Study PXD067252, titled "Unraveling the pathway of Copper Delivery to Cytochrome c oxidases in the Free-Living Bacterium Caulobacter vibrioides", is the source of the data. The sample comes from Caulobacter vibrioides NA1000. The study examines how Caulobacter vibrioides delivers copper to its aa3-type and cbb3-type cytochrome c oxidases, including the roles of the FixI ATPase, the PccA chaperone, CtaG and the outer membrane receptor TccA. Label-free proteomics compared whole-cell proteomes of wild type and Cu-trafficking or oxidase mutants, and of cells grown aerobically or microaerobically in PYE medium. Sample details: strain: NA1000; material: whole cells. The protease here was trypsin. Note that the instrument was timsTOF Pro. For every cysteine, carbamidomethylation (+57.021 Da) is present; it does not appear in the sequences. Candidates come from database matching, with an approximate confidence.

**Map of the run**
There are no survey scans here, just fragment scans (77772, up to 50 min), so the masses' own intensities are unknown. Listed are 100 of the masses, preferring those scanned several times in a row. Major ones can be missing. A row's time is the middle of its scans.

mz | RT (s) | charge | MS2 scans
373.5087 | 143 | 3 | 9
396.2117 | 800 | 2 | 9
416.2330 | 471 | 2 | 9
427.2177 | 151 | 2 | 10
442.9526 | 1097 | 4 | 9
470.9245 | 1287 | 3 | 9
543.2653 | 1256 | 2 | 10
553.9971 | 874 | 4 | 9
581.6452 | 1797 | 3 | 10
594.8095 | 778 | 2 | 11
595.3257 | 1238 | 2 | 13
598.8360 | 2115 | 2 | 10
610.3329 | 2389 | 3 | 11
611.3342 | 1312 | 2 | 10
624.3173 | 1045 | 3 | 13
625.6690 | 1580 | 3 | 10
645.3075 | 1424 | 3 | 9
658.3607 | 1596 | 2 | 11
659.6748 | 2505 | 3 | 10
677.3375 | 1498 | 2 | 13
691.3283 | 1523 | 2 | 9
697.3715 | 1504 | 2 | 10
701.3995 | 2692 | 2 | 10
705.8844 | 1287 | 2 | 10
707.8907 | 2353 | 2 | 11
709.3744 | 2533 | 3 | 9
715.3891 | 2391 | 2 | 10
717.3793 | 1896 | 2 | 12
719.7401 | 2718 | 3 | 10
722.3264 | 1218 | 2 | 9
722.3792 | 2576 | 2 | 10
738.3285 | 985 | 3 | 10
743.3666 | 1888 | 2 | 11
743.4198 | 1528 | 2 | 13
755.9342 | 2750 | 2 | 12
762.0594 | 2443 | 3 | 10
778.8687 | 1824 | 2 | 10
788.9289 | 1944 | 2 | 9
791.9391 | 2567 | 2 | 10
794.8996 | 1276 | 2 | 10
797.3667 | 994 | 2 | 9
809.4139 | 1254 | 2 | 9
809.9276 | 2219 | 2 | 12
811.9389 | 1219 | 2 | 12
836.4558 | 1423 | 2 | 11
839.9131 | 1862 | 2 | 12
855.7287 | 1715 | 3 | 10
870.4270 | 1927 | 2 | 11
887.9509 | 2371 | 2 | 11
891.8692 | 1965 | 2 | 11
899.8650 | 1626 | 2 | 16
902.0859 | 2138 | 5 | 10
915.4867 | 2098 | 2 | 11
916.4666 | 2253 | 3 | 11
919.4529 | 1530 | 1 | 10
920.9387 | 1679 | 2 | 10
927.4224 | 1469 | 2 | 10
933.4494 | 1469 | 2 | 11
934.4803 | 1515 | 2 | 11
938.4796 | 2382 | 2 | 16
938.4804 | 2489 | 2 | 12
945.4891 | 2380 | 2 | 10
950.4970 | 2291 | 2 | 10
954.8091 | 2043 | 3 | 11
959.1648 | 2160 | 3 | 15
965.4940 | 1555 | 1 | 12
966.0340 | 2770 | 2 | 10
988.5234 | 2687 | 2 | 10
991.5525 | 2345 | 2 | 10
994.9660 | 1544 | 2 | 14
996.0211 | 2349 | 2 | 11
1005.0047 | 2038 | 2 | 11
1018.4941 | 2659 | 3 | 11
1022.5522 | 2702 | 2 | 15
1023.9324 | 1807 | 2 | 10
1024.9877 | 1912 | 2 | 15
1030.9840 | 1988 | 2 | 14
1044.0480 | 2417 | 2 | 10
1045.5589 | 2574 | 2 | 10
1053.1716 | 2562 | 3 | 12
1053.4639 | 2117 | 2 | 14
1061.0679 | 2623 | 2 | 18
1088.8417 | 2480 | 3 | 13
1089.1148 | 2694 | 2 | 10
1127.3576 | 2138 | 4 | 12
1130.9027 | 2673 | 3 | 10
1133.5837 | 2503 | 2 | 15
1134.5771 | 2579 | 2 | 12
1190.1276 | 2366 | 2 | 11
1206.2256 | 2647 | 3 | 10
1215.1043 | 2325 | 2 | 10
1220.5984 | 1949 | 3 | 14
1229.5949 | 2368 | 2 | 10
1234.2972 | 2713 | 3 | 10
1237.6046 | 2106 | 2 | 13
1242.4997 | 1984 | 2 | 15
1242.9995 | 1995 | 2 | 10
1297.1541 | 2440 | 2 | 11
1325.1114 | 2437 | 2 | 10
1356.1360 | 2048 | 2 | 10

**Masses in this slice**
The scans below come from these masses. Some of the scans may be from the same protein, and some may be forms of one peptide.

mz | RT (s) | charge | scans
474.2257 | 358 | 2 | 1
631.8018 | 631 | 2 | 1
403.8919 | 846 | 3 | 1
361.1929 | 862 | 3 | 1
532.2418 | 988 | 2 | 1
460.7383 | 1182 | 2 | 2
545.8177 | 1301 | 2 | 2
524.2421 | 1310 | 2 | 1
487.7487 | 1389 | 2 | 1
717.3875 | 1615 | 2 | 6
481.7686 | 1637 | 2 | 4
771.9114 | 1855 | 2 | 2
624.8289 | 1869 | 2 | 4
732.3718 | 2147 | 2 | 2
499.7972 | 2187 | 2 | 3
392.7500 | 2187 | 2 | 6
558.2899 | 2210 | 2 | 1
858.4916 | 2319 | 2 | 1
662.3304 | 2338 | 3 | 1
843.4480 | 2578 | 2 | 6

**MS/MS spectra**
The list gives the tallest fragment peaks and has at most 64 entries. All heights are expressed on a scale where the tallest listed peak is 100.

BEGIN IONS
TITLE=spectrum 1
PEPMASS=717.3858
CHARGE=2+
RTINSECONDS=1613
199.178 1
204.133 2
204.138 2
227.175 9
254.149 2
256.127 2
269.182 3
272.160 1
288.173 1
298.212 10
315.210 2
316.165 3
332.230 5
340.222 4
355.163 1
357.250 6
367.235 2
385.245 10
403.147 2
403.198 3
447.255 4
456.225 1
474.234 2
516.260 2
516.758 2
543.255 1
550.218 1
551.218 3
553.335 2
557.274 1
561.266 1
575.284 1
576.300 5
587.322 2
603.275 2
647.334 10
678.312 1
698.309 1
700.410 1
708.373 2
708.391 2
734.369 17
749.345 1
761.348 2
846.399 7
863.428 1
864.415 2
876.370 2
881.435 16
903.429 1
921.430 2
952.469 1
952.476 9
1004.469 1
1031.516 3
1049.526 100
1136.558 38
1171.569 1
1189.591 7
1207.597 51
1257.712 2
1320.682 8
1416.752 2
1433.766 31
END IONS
Matched peaks:
199.178,a2
204.133,y2
227.175,b2
254.149,int(IAS-H2O)
272.160,int(IAS)
298.212,b3
316.165,int(PAF)
332.230,y3
357.250,a4
367.235,b4-H2O
385.245,b4
403.147,int(SAED)
403.198,int(SPAF)
447.255,y4
474.234,int(PAFSA)
516.260,y10-H2O^2
516.758,y10-NH3^2
553.335,b6
576.300,y5
603.275,int(PAFSAE)
647.334,y6
700.410,b7
708.373,precursor-H2O^2
734.369,y7
863.428,y8-H2O
864.415,y8-NH3
881.435,y8
952.476,y9
1031.516,y10-H2O
1049.526,y10
1136.558,y11
1189.591,y12-H2O
1207.597,y12
1320.682,y13
1433.766,precursor
Hits:
- LIASPAFSAEDKGK (confidence 0.99)
From: ATP synthase subunit delta (atpH, B8H5I3)

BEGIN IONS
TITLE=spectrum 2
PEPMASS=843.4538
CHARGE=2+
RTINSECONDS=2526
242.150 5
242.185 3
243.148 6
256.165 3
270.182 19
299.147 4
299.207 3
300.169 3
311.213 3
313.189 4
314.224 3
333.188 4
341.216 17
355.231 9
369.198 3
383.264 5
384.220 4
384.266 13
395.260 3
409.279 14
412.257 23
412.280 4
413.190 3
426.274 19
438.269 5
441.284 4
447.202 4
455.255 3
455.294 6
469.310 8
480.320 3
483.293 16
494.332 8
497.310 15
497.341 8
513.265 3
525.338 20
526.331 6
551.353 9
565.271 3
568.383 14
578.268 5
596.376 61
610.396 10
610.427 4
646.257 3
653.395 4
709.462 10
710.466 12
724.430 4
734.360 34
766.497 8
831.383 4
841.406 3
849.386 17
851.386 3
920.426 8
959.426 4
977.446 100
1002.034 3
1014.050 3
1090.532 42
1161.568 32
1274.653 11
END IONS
Matched peaks:
242.150,int(VAA)
242.185,a3
256.165,int(AAL)
270.182,b3
313.189,int(ALGA)
333.188,y3
341.216,b4
412.257,b5
447.202,y4-NH3
497.341,a6
525.338,b6
568.383,a7
578.268,y5
596.376,b7
709.462,b8
734.360,y7
831.383,y8-H2O
849.386,y8
920.426,y9
977.446,y10
1090.532,y11
1161.568,y12
1274.653,y13
Hits:
- GLVAALALGADGVNMGTR (confidence 0.99)
From: Nitropropane dioxygenase/trans-enoyl-CoA reductase family (CCNA_03085, A0A0H3CC85)

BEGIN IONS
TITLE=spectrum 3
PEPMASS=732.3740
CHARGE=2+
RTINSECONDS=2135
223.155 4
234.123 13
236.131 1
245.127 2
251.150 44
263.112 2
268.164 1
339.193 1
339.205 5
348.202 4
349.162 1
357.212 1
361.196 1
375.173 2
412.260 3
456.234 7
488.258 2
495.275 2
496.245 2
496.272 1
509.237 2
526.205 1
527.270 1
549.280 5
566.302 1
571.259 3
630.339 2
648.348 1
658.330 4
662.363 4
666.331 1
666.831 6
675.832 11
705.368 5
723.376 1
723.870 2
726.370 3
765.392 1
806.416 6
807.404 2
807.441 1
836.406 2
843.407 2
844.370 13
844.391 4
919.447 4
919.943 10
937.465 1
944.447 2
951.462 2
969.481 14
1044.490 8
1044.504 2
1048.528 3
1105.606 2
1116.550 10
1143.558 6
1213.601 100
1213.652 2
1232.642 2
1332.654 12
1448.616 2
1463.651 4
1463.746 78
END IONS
Matched peaks:
223.155,a2
245.127,int(PF)
251.150,b2
348.202,b3
361.196,y2
495.275,b4
509.237,int(PFYT)
549.280,y4
630.339,y5-H2O
648.348,y5
658.330,b5
666.831,y11-H2O^2
675.832,y11^2
705.368,y6
723.376,precursor-H2O^2
723.870,precursor-NH3^2
806.416,y7
951.462,y8-H2O
969.481,y8
1116.550,y9
1213.601,y10
1332.654,y11-H2O
1463.746,precursor
Hits:
- LHPFYTGVTSWR (confidence 0.99)
From: Inorganic pyrophosphatase (ppa, Q9AC20)
Probable co-eluting peptide: LATAMGPGHTIVTVLCDHGSR/3 at m/z 731.71, with b4 357.212, y4 456.234, y5 571.259, b9 836.406, y7 844.370, y9 1044.490, y10 1143.558

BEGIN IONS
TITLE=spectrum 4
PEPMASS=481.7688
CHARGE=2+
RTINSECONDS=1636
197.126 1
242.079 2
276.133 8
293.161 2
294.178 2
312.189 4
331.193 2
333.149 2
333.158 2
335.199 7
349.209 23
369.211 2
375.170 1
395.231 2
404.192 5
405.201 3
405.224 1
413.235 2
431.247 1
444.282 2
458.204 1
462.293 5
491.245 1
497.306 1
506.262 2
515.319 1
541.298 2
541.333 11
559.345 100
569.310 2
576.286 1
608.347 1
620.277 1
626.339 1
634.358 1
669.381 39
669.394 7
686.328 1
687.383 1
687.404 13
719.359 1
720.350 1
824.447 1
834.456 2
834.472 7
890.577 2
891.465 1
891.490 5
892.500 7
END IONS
Matched peaks:
276.133,b3
312.189,int(PLT)
331.193,y3-H2O
333.158,int(GFQ)
335.199,y6-H2O^2
349.209,y3
404.192,b4
444.282,y4-H2O
462.293,y4
541.333,y5-H2O
559.345,y5
669.394,y6-H2O
687.404,y6
834.472,y7
891.490,y8
Hits:
- AGFQPLTTK (confidence 0.99)
From: ATP synthase subunit delta (atpH, B8H5I3)

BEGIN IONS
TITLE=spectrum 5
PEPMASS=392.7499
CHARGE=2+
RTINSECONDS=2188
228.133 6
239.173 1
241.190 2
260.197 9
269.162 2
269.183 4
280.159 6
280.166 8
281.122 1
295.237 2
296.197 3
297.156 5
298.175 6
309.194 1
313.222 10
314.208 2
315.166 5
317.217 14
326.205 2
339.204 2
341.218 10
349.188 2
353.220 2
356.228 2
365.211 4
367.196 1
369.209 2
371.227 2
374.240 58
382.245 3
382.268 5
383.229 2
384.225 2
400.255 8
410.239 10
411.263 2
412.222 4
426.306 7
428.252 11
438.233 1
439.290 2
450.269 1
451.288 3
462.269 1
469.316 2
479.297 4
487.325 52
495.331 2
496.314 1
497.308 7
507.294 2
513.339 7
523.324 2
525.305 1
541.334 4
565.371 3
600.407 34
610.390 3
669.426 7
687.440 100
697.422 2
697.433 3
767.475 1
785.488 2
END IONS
Matched peaks:
228.133,int(LGG)
260.197,y2
280.166,b3-H2O
296.197,int(SLL-H2O)
298.175,b3
314.208,int(SLL)
317.217,y3
341.218,int(LLGG)
356.228,y4-H2O
371.227,int(SLLG)
374.240,y4
411.263,b4
450.269,b5-H2O
487.325,y5
497.308,a6
507.294,b6-H2O
525.305,b6
600.407,y6
669.426,y7-H2O
687.440,y7
Hits:
- PSLLGGLK (confidence 0.99)
From: ATP synthase subunit delta (atpH, B8H5I3)

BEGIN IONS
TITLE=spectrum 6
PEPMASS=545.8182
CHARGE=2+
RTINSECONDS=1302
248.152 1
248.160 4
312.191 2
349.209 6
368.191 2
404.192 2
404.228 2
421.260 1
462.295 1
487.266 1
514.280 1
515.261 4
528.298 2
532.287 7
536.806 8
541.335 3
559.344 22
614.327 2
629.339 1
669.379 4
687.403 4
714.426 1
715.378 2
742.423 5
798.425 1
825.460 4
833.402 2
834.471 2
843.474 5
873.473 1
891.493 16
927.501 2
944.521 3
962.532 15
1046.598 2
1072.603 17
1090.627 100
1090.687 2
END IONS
Relative to scan 4, the neutral mass is about 128.10 Da heavier. The peaks in common include that scan's y3, y4, y5, y6, y7 and y8. Shifted by that mass: that scan's b3 to 404.228 (b4 here), b4 to 532.287 (b5 here).
Matched peaks:
248.160,y2
312.191,int(PLT)
349.209,y3
404.192,int(AGFQ)
404.228,b4
462.295,y4
514.280,b5-H2O
515.261,b5-NH3
532.287,b5
536.806,precursor-H2O^2
541.335,y5-H2O
559.344,y5
629.339,b6
687.403,y6
714.426,a7
742.423,b7
825.460,b8-H2O
834.471,y7
843.474,b8
891.493,y8
927.501,b9-NH3
944.521,b9
962.532,y9
1090.627,precursor
Hits:
- KAGFQPLTTK (confidence 0.99)
From: ATP synthase subunit delta (atpH, B8H5I3)

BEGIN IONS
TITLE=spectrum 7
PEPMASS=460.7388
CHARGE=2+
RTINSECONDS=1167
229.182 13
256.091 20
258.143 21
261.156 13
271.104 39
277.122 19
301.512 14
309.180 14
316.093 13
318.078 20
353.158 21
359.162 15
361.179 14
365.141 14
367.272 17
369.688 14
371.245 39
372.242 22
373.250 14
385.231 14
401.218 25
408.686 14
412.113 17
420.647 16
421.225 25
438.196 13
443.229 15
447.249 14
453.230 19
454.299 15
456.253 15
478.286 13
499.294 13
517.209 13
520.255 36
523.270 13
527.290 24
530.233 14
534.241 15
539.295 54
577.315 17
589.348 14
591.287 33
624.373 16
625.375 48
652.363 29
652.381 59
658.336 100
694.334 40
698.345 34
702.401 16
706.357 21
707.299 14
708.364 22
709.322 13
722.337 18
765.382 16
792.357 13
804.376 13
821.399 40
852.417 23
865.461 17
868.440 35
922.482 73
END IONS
Matched peaks:
353.158,y6-NH3^2
401.218,b4
456.253,y4-CH4SO
520.255,y4
527.290,y5-CH4SO
591.287,y5
658.336,y6-CH4SO
722.337,y6
804.376,y7-NH3
821.399,y7
Hits:
- VVMAPM(+15.99)TR (confidence 0.90)
From: Old yellow enzyme (OYE)-family NADH:flavin oxidoreductase (CCNA_02213, A0A0H3C8H7)

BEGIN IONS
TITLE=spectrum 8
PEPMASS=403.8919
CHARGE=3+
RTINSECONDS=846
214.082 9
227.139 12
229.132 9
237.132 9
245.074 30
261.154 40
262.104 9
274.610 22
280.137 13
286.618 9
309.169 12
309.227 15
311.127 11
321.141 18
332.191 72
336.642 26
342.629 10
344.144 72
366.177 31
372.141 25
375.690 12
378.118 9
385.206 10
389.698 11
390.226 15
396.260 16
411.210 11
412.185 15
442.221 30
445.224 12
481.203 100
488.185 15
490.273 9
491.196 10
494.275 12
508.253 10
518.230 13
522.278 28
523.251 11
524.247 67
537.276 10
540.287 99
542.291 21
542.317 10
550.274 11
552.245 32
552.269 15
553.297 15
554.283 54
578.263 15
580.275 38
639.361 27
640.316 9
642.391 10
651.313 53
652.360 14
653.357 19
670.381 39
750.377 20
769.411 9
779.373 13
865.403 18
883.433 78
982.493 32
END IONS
Matched peaks:
261.154,y3
309.227,b3-H2O
332.191,y4
344.144,int(VDE)
366.177,int(EVH)
442.221,y9^2
481.203,int(DEVH)
540.287,y6
553.297,b5-H2O
554.283,b5-NH3
639.361,y7
652.360,b6-H2O
653.357,b6-NH3
670.381,b6
750.377,y8-H2O
865.403,y9-H2O
883.433,y9
982.493,y10
Hits:
- KVVDEVHAAGGK (confidence 0.99)
From: Old yellow enzyme (OYE)-family NADH:flavin oxidoreductase (CCNA_02213, A0A0H3C8H7)

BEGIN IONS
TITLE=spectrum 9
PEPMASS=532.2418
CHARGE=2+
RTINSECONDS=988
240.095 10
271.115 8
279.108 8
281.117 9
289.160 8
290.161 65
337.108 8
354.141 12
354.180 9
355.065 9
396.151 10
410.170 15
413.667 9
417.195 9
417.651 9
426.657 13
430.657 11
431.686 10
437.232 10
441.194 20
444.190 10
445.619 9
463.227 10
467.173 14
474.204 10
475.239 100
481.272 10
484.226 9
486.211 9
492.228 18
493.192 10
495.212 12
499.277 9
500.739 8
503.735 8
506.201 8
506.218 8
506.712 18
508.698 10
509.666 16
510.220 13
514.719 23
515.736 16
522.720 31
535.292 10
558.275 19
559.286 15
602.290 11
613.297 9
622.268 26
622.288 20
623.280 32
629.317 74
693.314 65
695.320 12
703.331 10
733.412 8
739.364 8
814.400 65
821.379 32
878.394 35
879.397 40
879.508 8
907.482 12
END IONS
Matched peaks:
289.160,y3
354.141,b4-NH3
475.239,y4
495.212,y9-NH3^2
503.735,y9^2
558.275,y5-CH4SO
622.268,y5
629.317,y6-CH4SO
693.314,y6
814.400,y8-CH4SO
821.379,y7
878.394,y8
879.397,y8 13C
Hits:
- GQGQAM(+15.99)WGGR (confidence 0.99)
From: Argininosuccinate lyase (argH, A0A0H3CBQ4)

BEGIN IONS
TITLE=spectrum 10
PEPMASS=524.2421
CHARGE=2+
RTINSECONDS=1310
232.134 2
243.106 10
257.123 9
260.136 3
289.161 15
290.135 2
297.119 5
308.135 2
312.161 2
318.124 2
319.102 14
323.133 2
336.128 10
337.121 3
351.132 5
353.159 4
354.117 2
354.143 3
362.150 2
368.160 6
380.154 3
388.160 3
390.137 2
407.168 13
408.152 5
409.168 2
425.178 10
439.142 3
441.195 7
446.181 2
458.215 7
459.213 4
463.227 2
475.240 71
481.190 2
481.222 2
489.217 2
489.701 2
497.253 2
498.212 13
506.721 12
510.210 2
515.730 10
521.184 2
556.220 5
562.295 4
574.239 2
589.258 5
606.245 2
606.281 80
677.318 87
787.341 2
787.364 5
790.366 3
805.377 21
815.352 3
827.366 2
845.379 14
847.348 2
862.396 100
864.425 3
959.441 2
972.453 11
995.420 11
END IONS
Relative to scan 9, the neutral mass is about 16.00 Da lighter. Shared peaks include that scan's y3 and y4. Moved by the same mass: scan 9's y5 to 606.281, y6 to 677.318, y7 to 805.377, y8 to 862.396.
Matched peaks:
243.106,b3
257.123,int(GQA)
289.161,y3
318.124,int(MW)
353.159,b4-H2O
354.143,b4-NH3
388.160,int(GQAM)
425.178,b5-NH3
446.181,int(AMWG)
458.215,y4-NH3
475.240,y4
515.730,precursor-NH3^2
556.220,b6-NH3
589.258,y5-NH3
606.281,y5
677.318,y6
805.377,y7
845.379,y8-NH3
862.396,y8
Hits:
- GQGQAMWGGR (confidence 0.99)
From: Argininosuccinate lyase (argH, A0A0H3CBQ4)

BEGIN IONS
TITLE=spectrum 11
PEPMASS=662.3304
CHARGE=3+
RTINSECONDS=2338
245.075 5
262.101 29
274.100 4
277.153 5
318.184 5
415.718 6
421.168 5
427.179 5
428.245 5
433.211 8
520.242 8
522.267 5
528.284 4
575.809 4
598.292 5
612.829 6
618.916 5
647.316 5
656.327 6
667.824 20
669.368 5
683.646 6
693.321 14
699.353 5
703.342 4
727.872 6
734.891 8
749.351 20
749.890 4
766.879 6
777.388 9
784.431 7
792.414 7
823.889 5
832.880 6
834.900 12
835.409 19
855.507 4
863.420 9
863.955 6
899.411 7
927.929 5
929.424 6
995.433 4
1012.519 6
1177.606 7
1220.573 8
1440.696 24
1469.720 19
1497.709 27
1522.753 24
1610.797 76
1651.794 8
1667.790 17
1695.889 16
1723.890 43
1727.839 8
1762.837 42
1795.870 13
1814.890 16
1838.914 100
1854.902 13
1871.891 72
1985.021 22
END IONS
Matched peaks:
245.075,y2-NH3
262.101,y2
277.153,int(YL)
318.184,b3
433.211,b4
656.327,precursor-H2O^3
667.824,b13^2
749.351,b14^2
899.411,y8-NH3
927.929,y17-NH3^2
1012.519,b9
1469.720,a14
1497.709,b14
1610.797,b15
1667.790,y15
1695.889,a16
1723.890,b16
1814.890,y16
1838.914,b17
1854.902,y17-NH3
1871.891,y17
Hits:
- LGFDTVELHGAHGYLIDQ (confidence 0.98)
From: Old yellow enzyme (OYE)-family NADH:flavin oxidoreductase (CCNA_02213, A0A0H3C8H7)

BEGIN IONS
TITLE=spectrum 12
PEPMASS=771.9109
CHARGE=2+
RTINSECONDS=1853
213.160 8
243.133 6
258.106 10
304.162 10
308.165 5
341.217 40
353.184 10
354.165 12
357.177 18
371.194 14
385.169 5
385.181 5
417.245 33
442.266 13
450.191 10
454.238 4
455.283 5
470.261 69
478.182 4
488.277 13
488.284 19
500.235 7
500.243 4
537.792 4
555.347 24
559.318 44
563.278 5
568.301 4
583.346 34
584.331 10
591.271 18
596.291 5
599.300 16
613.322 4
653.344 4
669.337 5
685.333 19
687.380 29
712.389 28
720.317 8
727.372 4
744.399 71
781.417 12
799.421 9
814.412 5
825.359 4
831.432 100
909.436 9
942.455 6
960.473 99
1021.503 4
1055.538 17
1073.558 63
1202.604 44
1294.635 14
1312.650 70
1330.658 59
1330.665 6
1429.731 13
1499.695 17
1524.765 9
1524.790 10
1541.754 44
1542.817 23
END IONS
Matched peaks:
213.160,b2
243.133,int(EL)
304.162,y2
341.217,b3
353.184,int(QEL-H2O)
357.177,int(VQE)
371.194,int(QEL)
417.245,y3
442.266,a4
470.261,b4
488.284,y4
500.235,int(QELE)
555.347,a5
559.318,y5
583.346,b5
687.380,y6
712.389,b6
727.372,y7-NH3
744.399,y7
781.417,b7-H2O
799.421,b7
814.412,y8-NH3
831.432,y8
942.455,y9-H2O
960.473,y9
1055.538,b10
1073.558,y10
1202.604,y11
1312.650,y12-H2O
1330.658,y12
1429.731,y13
1542.817,precursor
Hits:
- IVQELESGQAALER (confidence 0.99)
From: Exodeoxyribonuclease 7 small subunit (xseB, B8GXC6)

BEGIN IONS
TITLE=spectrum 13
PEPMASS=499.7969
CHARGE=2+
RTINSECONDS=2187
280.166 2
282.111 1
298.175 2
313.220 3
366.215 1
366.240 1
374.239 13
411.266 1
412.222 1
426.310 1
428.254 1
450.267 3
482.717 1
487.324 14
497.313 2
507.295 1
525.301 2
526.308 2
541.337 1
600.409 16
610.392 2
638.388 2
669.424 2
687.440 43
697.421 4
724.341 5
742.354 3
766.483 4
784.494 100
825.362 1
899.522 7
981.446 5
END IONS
Compared with scan 5, this peptide measures about 214.09 Da heavier. The peaks in common include scan 5's y4, y5, y6 and y7.
Matched peaks:
280.166,int(PSL-H2O)
298.175,int(PSL)
374.239,y4
450.267,y9^2
487.324,y5
525.301,int(PSLLGG)
600.409,y6
669.424,y7-H2O
687.440,y7
766.483,y8-H2O
784.494,y8
899.522,y9
Hits:
- VDPSLLGGLK (confidence 0.99)
From: ATP synthase subunit delta (atpH, B8H5I3)

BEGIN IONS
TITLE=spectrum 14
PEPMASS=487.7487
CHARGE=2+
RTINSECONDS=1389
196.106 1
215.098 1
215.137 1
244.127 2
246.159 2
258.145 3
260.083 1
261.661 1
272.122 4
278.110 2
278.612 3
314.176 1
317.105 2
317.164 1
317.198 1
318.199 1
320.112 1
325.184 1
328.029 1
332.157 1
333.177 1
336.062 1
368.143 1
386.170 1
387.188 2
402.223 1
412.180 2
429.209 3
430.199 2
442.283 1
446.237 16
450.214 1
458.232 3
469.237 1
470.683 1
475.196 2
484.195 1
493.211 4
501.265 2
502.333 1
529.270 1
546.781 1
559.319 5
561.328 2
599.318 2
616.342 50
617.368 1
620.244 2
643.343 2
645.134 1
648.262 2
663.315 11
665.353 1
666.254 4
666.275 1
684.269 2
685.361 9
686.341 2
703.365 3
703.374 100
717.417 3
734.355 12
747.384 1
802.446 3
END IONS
Matched peaks:
244.127,a3
246.159,y2
258.145,int(SGL)
272.122,b3
317.198,y3
387.188,int(SGLE)
429.209,y4-NH3
446.237,y4
501.265,a6
529.270,b6
559.319,y5
599.318,y6-NH3
616.342,y6
685.361,y7-H2O
686.341,y7-NH3
703.374,y7
802.446,y8
Hits:
- DGVSGLEAAR (confidence 0.99)
From: Two-component response regulator protein (CCNA_01351, A0A0H3C6A7)
Probable co-eluting peptide: ELAGLCGEK/2 at m/z 488.74, with y3 333.177, y4 493.211, y6 663.315, y7 734.355

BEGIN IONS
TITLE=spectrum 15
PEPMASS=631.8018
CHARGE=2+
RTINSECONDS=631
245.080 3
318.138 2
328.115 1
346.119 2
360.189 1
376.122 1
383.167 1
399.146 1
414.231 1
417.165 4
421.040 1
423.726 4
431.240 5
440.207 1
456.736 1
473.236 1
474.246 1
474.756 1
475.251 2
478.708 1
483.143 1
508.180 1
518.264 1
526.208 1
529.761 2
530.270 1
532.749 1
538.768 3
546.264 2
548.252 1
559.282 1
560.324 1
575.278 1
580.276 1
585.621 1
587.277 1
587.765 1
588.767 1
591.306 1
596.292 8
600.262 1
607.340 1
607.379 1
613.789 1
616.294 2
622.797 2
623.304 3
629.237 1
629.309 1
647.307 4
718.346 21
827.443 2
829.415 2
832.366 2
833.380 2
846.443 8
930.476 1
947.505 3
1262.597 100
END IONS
Matched peaks:
399.146,b4-H2O
417.165,b4
423.726,y8^2
431.240,y4
474.246,y9^2
529.761,y10-H2O^2
538.768,y10^2
546.264,y5
587.277,y11-H2O^2
587.765,y11-NH3^2
596.292,y11^2
616.294,b6
622.797,precursor-H2O^2
623.304,precursor-H2O^2 13C
629.309,y6-H2O
647.307,y6
718.346,y7
829.415,y8-NH3
832.366,b8
846.443,y8
930.476,y9-NH3
947.505,y9
1262.597,precursor
Hits:
- ADETKATDAGQR (confidence 0.99)
From: ATP synthase subunit delta (atpH, B8H5I3)

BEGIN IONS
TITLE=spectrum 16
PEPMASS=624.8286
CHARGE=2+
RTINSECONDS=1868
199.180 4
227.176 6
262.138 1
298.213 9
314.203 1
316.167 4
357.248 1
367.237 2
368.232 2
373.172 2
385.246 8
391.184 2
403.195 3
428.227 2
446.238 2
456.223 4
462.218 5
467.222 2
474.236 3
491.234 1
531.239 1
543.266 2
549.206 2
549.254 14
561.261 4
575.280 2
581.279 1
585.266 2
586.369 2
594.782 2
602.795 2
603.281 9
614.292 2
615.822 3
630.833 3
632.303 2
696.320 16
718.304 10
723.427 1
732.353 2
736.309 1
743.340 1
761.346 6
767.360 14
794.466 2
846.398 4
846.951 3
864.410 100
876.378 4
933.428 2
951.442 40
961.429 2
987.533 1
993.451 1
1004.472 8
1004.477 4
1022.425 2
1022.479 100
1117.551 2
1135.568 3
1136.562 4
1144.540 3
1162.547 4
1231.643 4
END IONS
Relative to scan 1, this peptide measures about 185.11 Da lighter. Recurring here: that scan's b2, b3 and b4. Shifted by that mass: that scan's y4 to 262.138 (y2 here), y5 to 391.184 (y3 here), y6 to 462.218 (y4 here), y7 to 549.254 (y5 here), y8 to 696.320 (y6 here).
Matched peaks:
199.180,a2
227.176,b2
262.138,y2
298.213,b3
316.167,int(PAF)
357.248,a4
367.237,b4-H2O
373.172,y3-H2O
385.246,b4
391.184,y3
403.195,int(SPAF)
462.218,y4
467.222,y9-H2O^2
474.236,int(PAFSA)
531.239,y5-H2O
549.254,y5
603.281,int(PAFSAE)
615.822,precursor-H2O^2
696.320,y6
767.360,y7
846.398,y8-H2O
864.410,y8
933.428,y9-H2O
951.442,y9
987.533,b10
1004.472,y10-H2O
1022.479,y10
1117.551,y11-H2O
1135.568,y11
Hits:
- LIASPAFSAEDK (confidence 0.99)
From: ATP synthase subunit delta (atpH, B8H5I3)

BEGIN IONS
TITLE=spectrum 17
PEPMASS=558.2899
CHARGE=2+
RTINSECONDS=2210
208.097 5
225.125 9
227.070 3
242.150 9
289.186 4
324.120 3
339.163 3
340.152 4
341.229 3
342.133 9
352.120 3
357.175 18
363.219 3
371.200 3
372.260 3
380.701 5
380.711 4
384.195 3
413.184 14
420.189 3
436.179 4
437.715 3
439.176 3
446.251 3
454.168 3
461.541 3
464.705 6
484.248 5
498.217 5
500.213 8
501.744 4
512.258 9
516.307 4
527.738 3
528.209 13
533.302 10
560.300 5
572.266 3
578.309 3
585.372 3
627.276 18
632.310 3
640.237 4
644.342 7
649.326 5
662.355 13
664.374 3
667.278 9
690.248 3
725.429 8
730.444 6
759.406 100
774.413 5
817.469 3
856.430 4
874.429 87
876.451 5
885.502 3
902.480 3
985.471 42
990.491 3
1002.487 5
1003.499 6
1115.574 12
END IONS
Matched peaks:
225.125,b2-NH3
242.150,b2
339.163,b3-H2O
340.152,b3-NH3
357.175,b3
371.200,y6-H2O^2
413.184,int(PEW)
437.715,y7^2
501.744,y8^2
528.209,int(DPEW)
533.302,y4
644.342,y5-H2O
662.355,y5
759.406,y6
856.430,y7-H2O
874.429,y7
985.471,y8-NH3
1002.487,y8
1003.499,y8 13C
1115.574,precursor
Hits:
- LQDPEWVTK (confidence 0.99)
From: Old yellow enzyme (OYE)-family NADH:flavin oxidoreductase (CCNA_02213, A0A0H3C8H7)

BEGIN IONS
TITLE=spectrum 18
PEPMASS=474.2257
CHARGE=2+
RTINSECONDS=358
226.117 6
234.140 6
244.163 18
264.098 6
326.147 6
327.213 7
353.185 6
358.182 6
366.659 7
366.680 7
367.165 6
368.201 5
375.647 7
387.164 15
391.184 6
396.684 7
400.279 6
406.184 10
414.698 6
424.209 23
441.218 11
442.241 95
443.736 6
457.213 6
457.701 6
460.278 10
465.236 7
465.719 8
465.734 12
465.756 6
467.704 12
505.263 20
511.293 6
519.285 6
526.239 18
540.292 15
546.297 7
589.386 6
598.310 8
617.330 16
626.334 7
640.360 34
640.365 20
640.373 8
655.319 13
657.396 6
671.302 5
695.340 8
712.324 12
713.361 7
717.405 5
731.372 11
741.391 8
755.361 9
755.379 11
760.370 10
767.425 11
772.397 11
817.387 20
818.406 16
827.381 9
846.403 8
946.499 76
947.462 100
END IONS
Matched peaks:
244.163,y2
414.698,y8-H2O^2
442.241,y4-NH3
465.719,precursor-NH3^2
546.297,y5
617.330,y6
713.361,y7-H2O
731.372,y7
846.403,y8
Hits:
- TDNASNTPK (confidence 0.90)
From: Argininosuccinate lyase (argH, A0A0H3CBQ4)

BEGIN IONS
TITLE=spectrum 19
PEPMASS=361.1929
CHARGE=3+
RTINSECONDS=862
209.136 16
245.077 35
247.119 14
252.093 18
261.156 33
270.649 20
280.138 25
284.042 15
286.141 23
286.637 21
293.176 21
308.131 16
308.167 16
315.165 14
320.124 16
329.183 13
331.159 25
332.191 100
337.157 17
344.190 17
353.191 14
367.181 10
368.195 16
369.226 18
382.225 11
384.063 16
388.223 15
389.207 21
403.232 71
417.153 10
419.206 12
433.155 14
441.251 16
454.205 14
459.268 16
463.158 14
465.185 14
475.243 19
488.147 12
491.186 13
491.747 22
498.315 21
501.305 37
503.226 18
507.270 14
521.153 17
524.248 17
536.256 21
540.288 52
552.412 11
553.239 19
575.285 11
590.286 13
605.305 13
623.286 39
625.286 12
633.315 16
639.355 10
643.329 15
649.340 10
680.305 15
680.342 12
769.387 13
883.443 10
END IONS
Compared with scan 8, this peptide measures about 128.10 Da lighter. Shared peaks include that scan's y3, y4, y6, y7 and y9.
Matched peaks:
261.156,y3
270.649,y6^2
280.138,int(HAA)
315.165,y4-NH3
332.191,y4
403.232,y5
491.747,y10^2
540.288,y6
639.355,y7
883.443,y9
Hits:
- VVDEVHAAGGK (confidence 0.99)
From: Old yellow enzyme (OYE)-family NADH:flavin oxidoreductase (CCNA_02213, A0A0H3C8H7)

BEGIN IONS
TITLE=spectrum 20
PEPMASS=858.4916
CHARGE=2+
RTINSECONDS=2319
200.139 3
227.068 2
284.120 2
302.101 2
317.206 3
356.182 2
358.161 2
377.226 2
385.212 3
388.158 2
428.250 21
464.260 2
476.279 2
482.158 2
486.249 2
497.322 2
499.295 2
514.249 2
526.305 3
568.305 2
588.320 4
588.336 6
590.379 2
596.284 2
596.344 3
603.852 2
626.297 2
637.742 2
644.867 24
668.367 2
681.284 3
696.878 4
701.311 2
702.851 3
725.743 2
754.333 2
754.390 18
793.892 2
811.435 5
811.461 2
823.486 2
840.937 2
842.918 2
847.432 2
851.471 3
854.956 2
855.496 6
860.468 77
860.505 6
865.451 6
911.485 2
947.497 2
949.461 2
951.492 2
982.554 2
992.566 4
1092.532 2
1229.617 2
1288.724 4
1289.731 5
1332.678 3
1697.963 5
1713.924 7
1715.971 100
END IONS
Matched peaks:
200.139,b2
428.250,b4
476.279,y4
596.344,y11^2
644.867,y12^2
1288.724,y12
1289.731,y12 13C
1715.971,precursor
Hits:
- AKIDPPLASSFITTVR (confidence 0.90)
From: Two-component response regulator protein (CCNA_01351, A0A0H3C6A7)

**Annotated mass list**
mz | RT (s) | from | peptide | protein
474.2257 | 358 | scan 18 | TDNASNTPK | argH
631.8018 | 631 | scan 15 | ADETKATDAGQR | atpH
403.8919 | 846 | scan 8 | KVVDEVHAAGGK | Old yellow enzyme (OYE)-family NADH:flavin oxidoreductase (A0A0H3C8H7)
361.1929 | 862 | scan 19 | VVDEVHAAGGK | Old yellow enzyme (OYE)-family NADH:flavin oxidoreductase (A0A0H3C8H7)
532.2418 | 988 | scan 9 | GQGQAM(+15.99)WGGR | argH
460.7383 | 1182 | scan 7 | VVMAPM(+15.99)TR | Old yellow enzyme (OYE)-family NADH:flavin oxidoreductase (A0A0H3C8H7)
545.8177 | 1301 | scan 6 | KAGFQPLTTK | atpH
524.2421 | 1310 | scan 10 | GQGQAMWGGR | argH
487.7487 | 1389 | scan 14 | DGVSGLEAAR | Two-component response regulator protein (A0A0H3C6A7)
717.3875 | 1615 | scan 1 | LIASPAFSAEDKGK | atpH
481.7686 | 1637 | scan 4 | AGFQPLTTK | atpH
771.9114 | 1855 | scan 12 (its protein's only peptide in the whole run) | IVQELESGQAALER | xseB (rests on one peptide)
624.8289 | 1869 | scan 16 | LIASPAFSAEDK | atpH
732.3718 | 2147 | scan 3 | LHPFYTGVTSWR | ppa
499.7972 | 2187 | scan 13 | VDPSLLGGLK | atpH
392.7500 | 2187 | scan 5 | PSLLGGLK | atpH
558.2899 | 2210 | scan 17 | LQDPEWVTK | Old yellow enzyme (OYE)-family NADH:flavin oxidoreductase (A0A0H3C8H7)
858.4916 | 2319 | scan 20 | AKIDPPLASSFITTVR | Two-component response regulator protein (A0A0H3C6A7)
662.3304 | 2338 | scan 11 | LGFDTVELHGAHGYLIDQ | Old yellow enzyme (OYE)-family NADH:flavin oxidoreductase (A0A0H3C8H7)
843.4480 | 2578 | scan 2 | GLVAALALGADGVNMGTR | Nitropropane dioxygenase/trans-enoyl-CoA reductase family (A0A0H3CC85)

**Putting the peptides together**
- Scans 1, 4, 5, 6, 13, 15 and 16: 7 peptides of ATP synthase subunit delta (atpH, B8H5I3). These scans cover residues 2-13, 51-64, 72-81 and 149-158 of its 184 residues.
- Scans 7, 8, 11, 17 and 19: 5 peptides of Old yellow enzyme (OYE)-family NADH:flavin oxidoreductase (CCNA_02213, A0A0H3C8H7). These scans cover residues 21-28, 87-98, 158-175 and 334-342 of its 363 residues.
- Scans 9, 10 and 18: 2 peptides of Argininosuccinate lyase (argH, A0A0H3CBQ4). These scans cover residues 2-10 and 13-22 of its 472 residues.
- Scans 14 and 20: 2 peptides of Two-component response regulator protein (CCNA_01351, A0A0H3C6A7). These scans cover residues 32-41 and 210-225 of its 242 residues.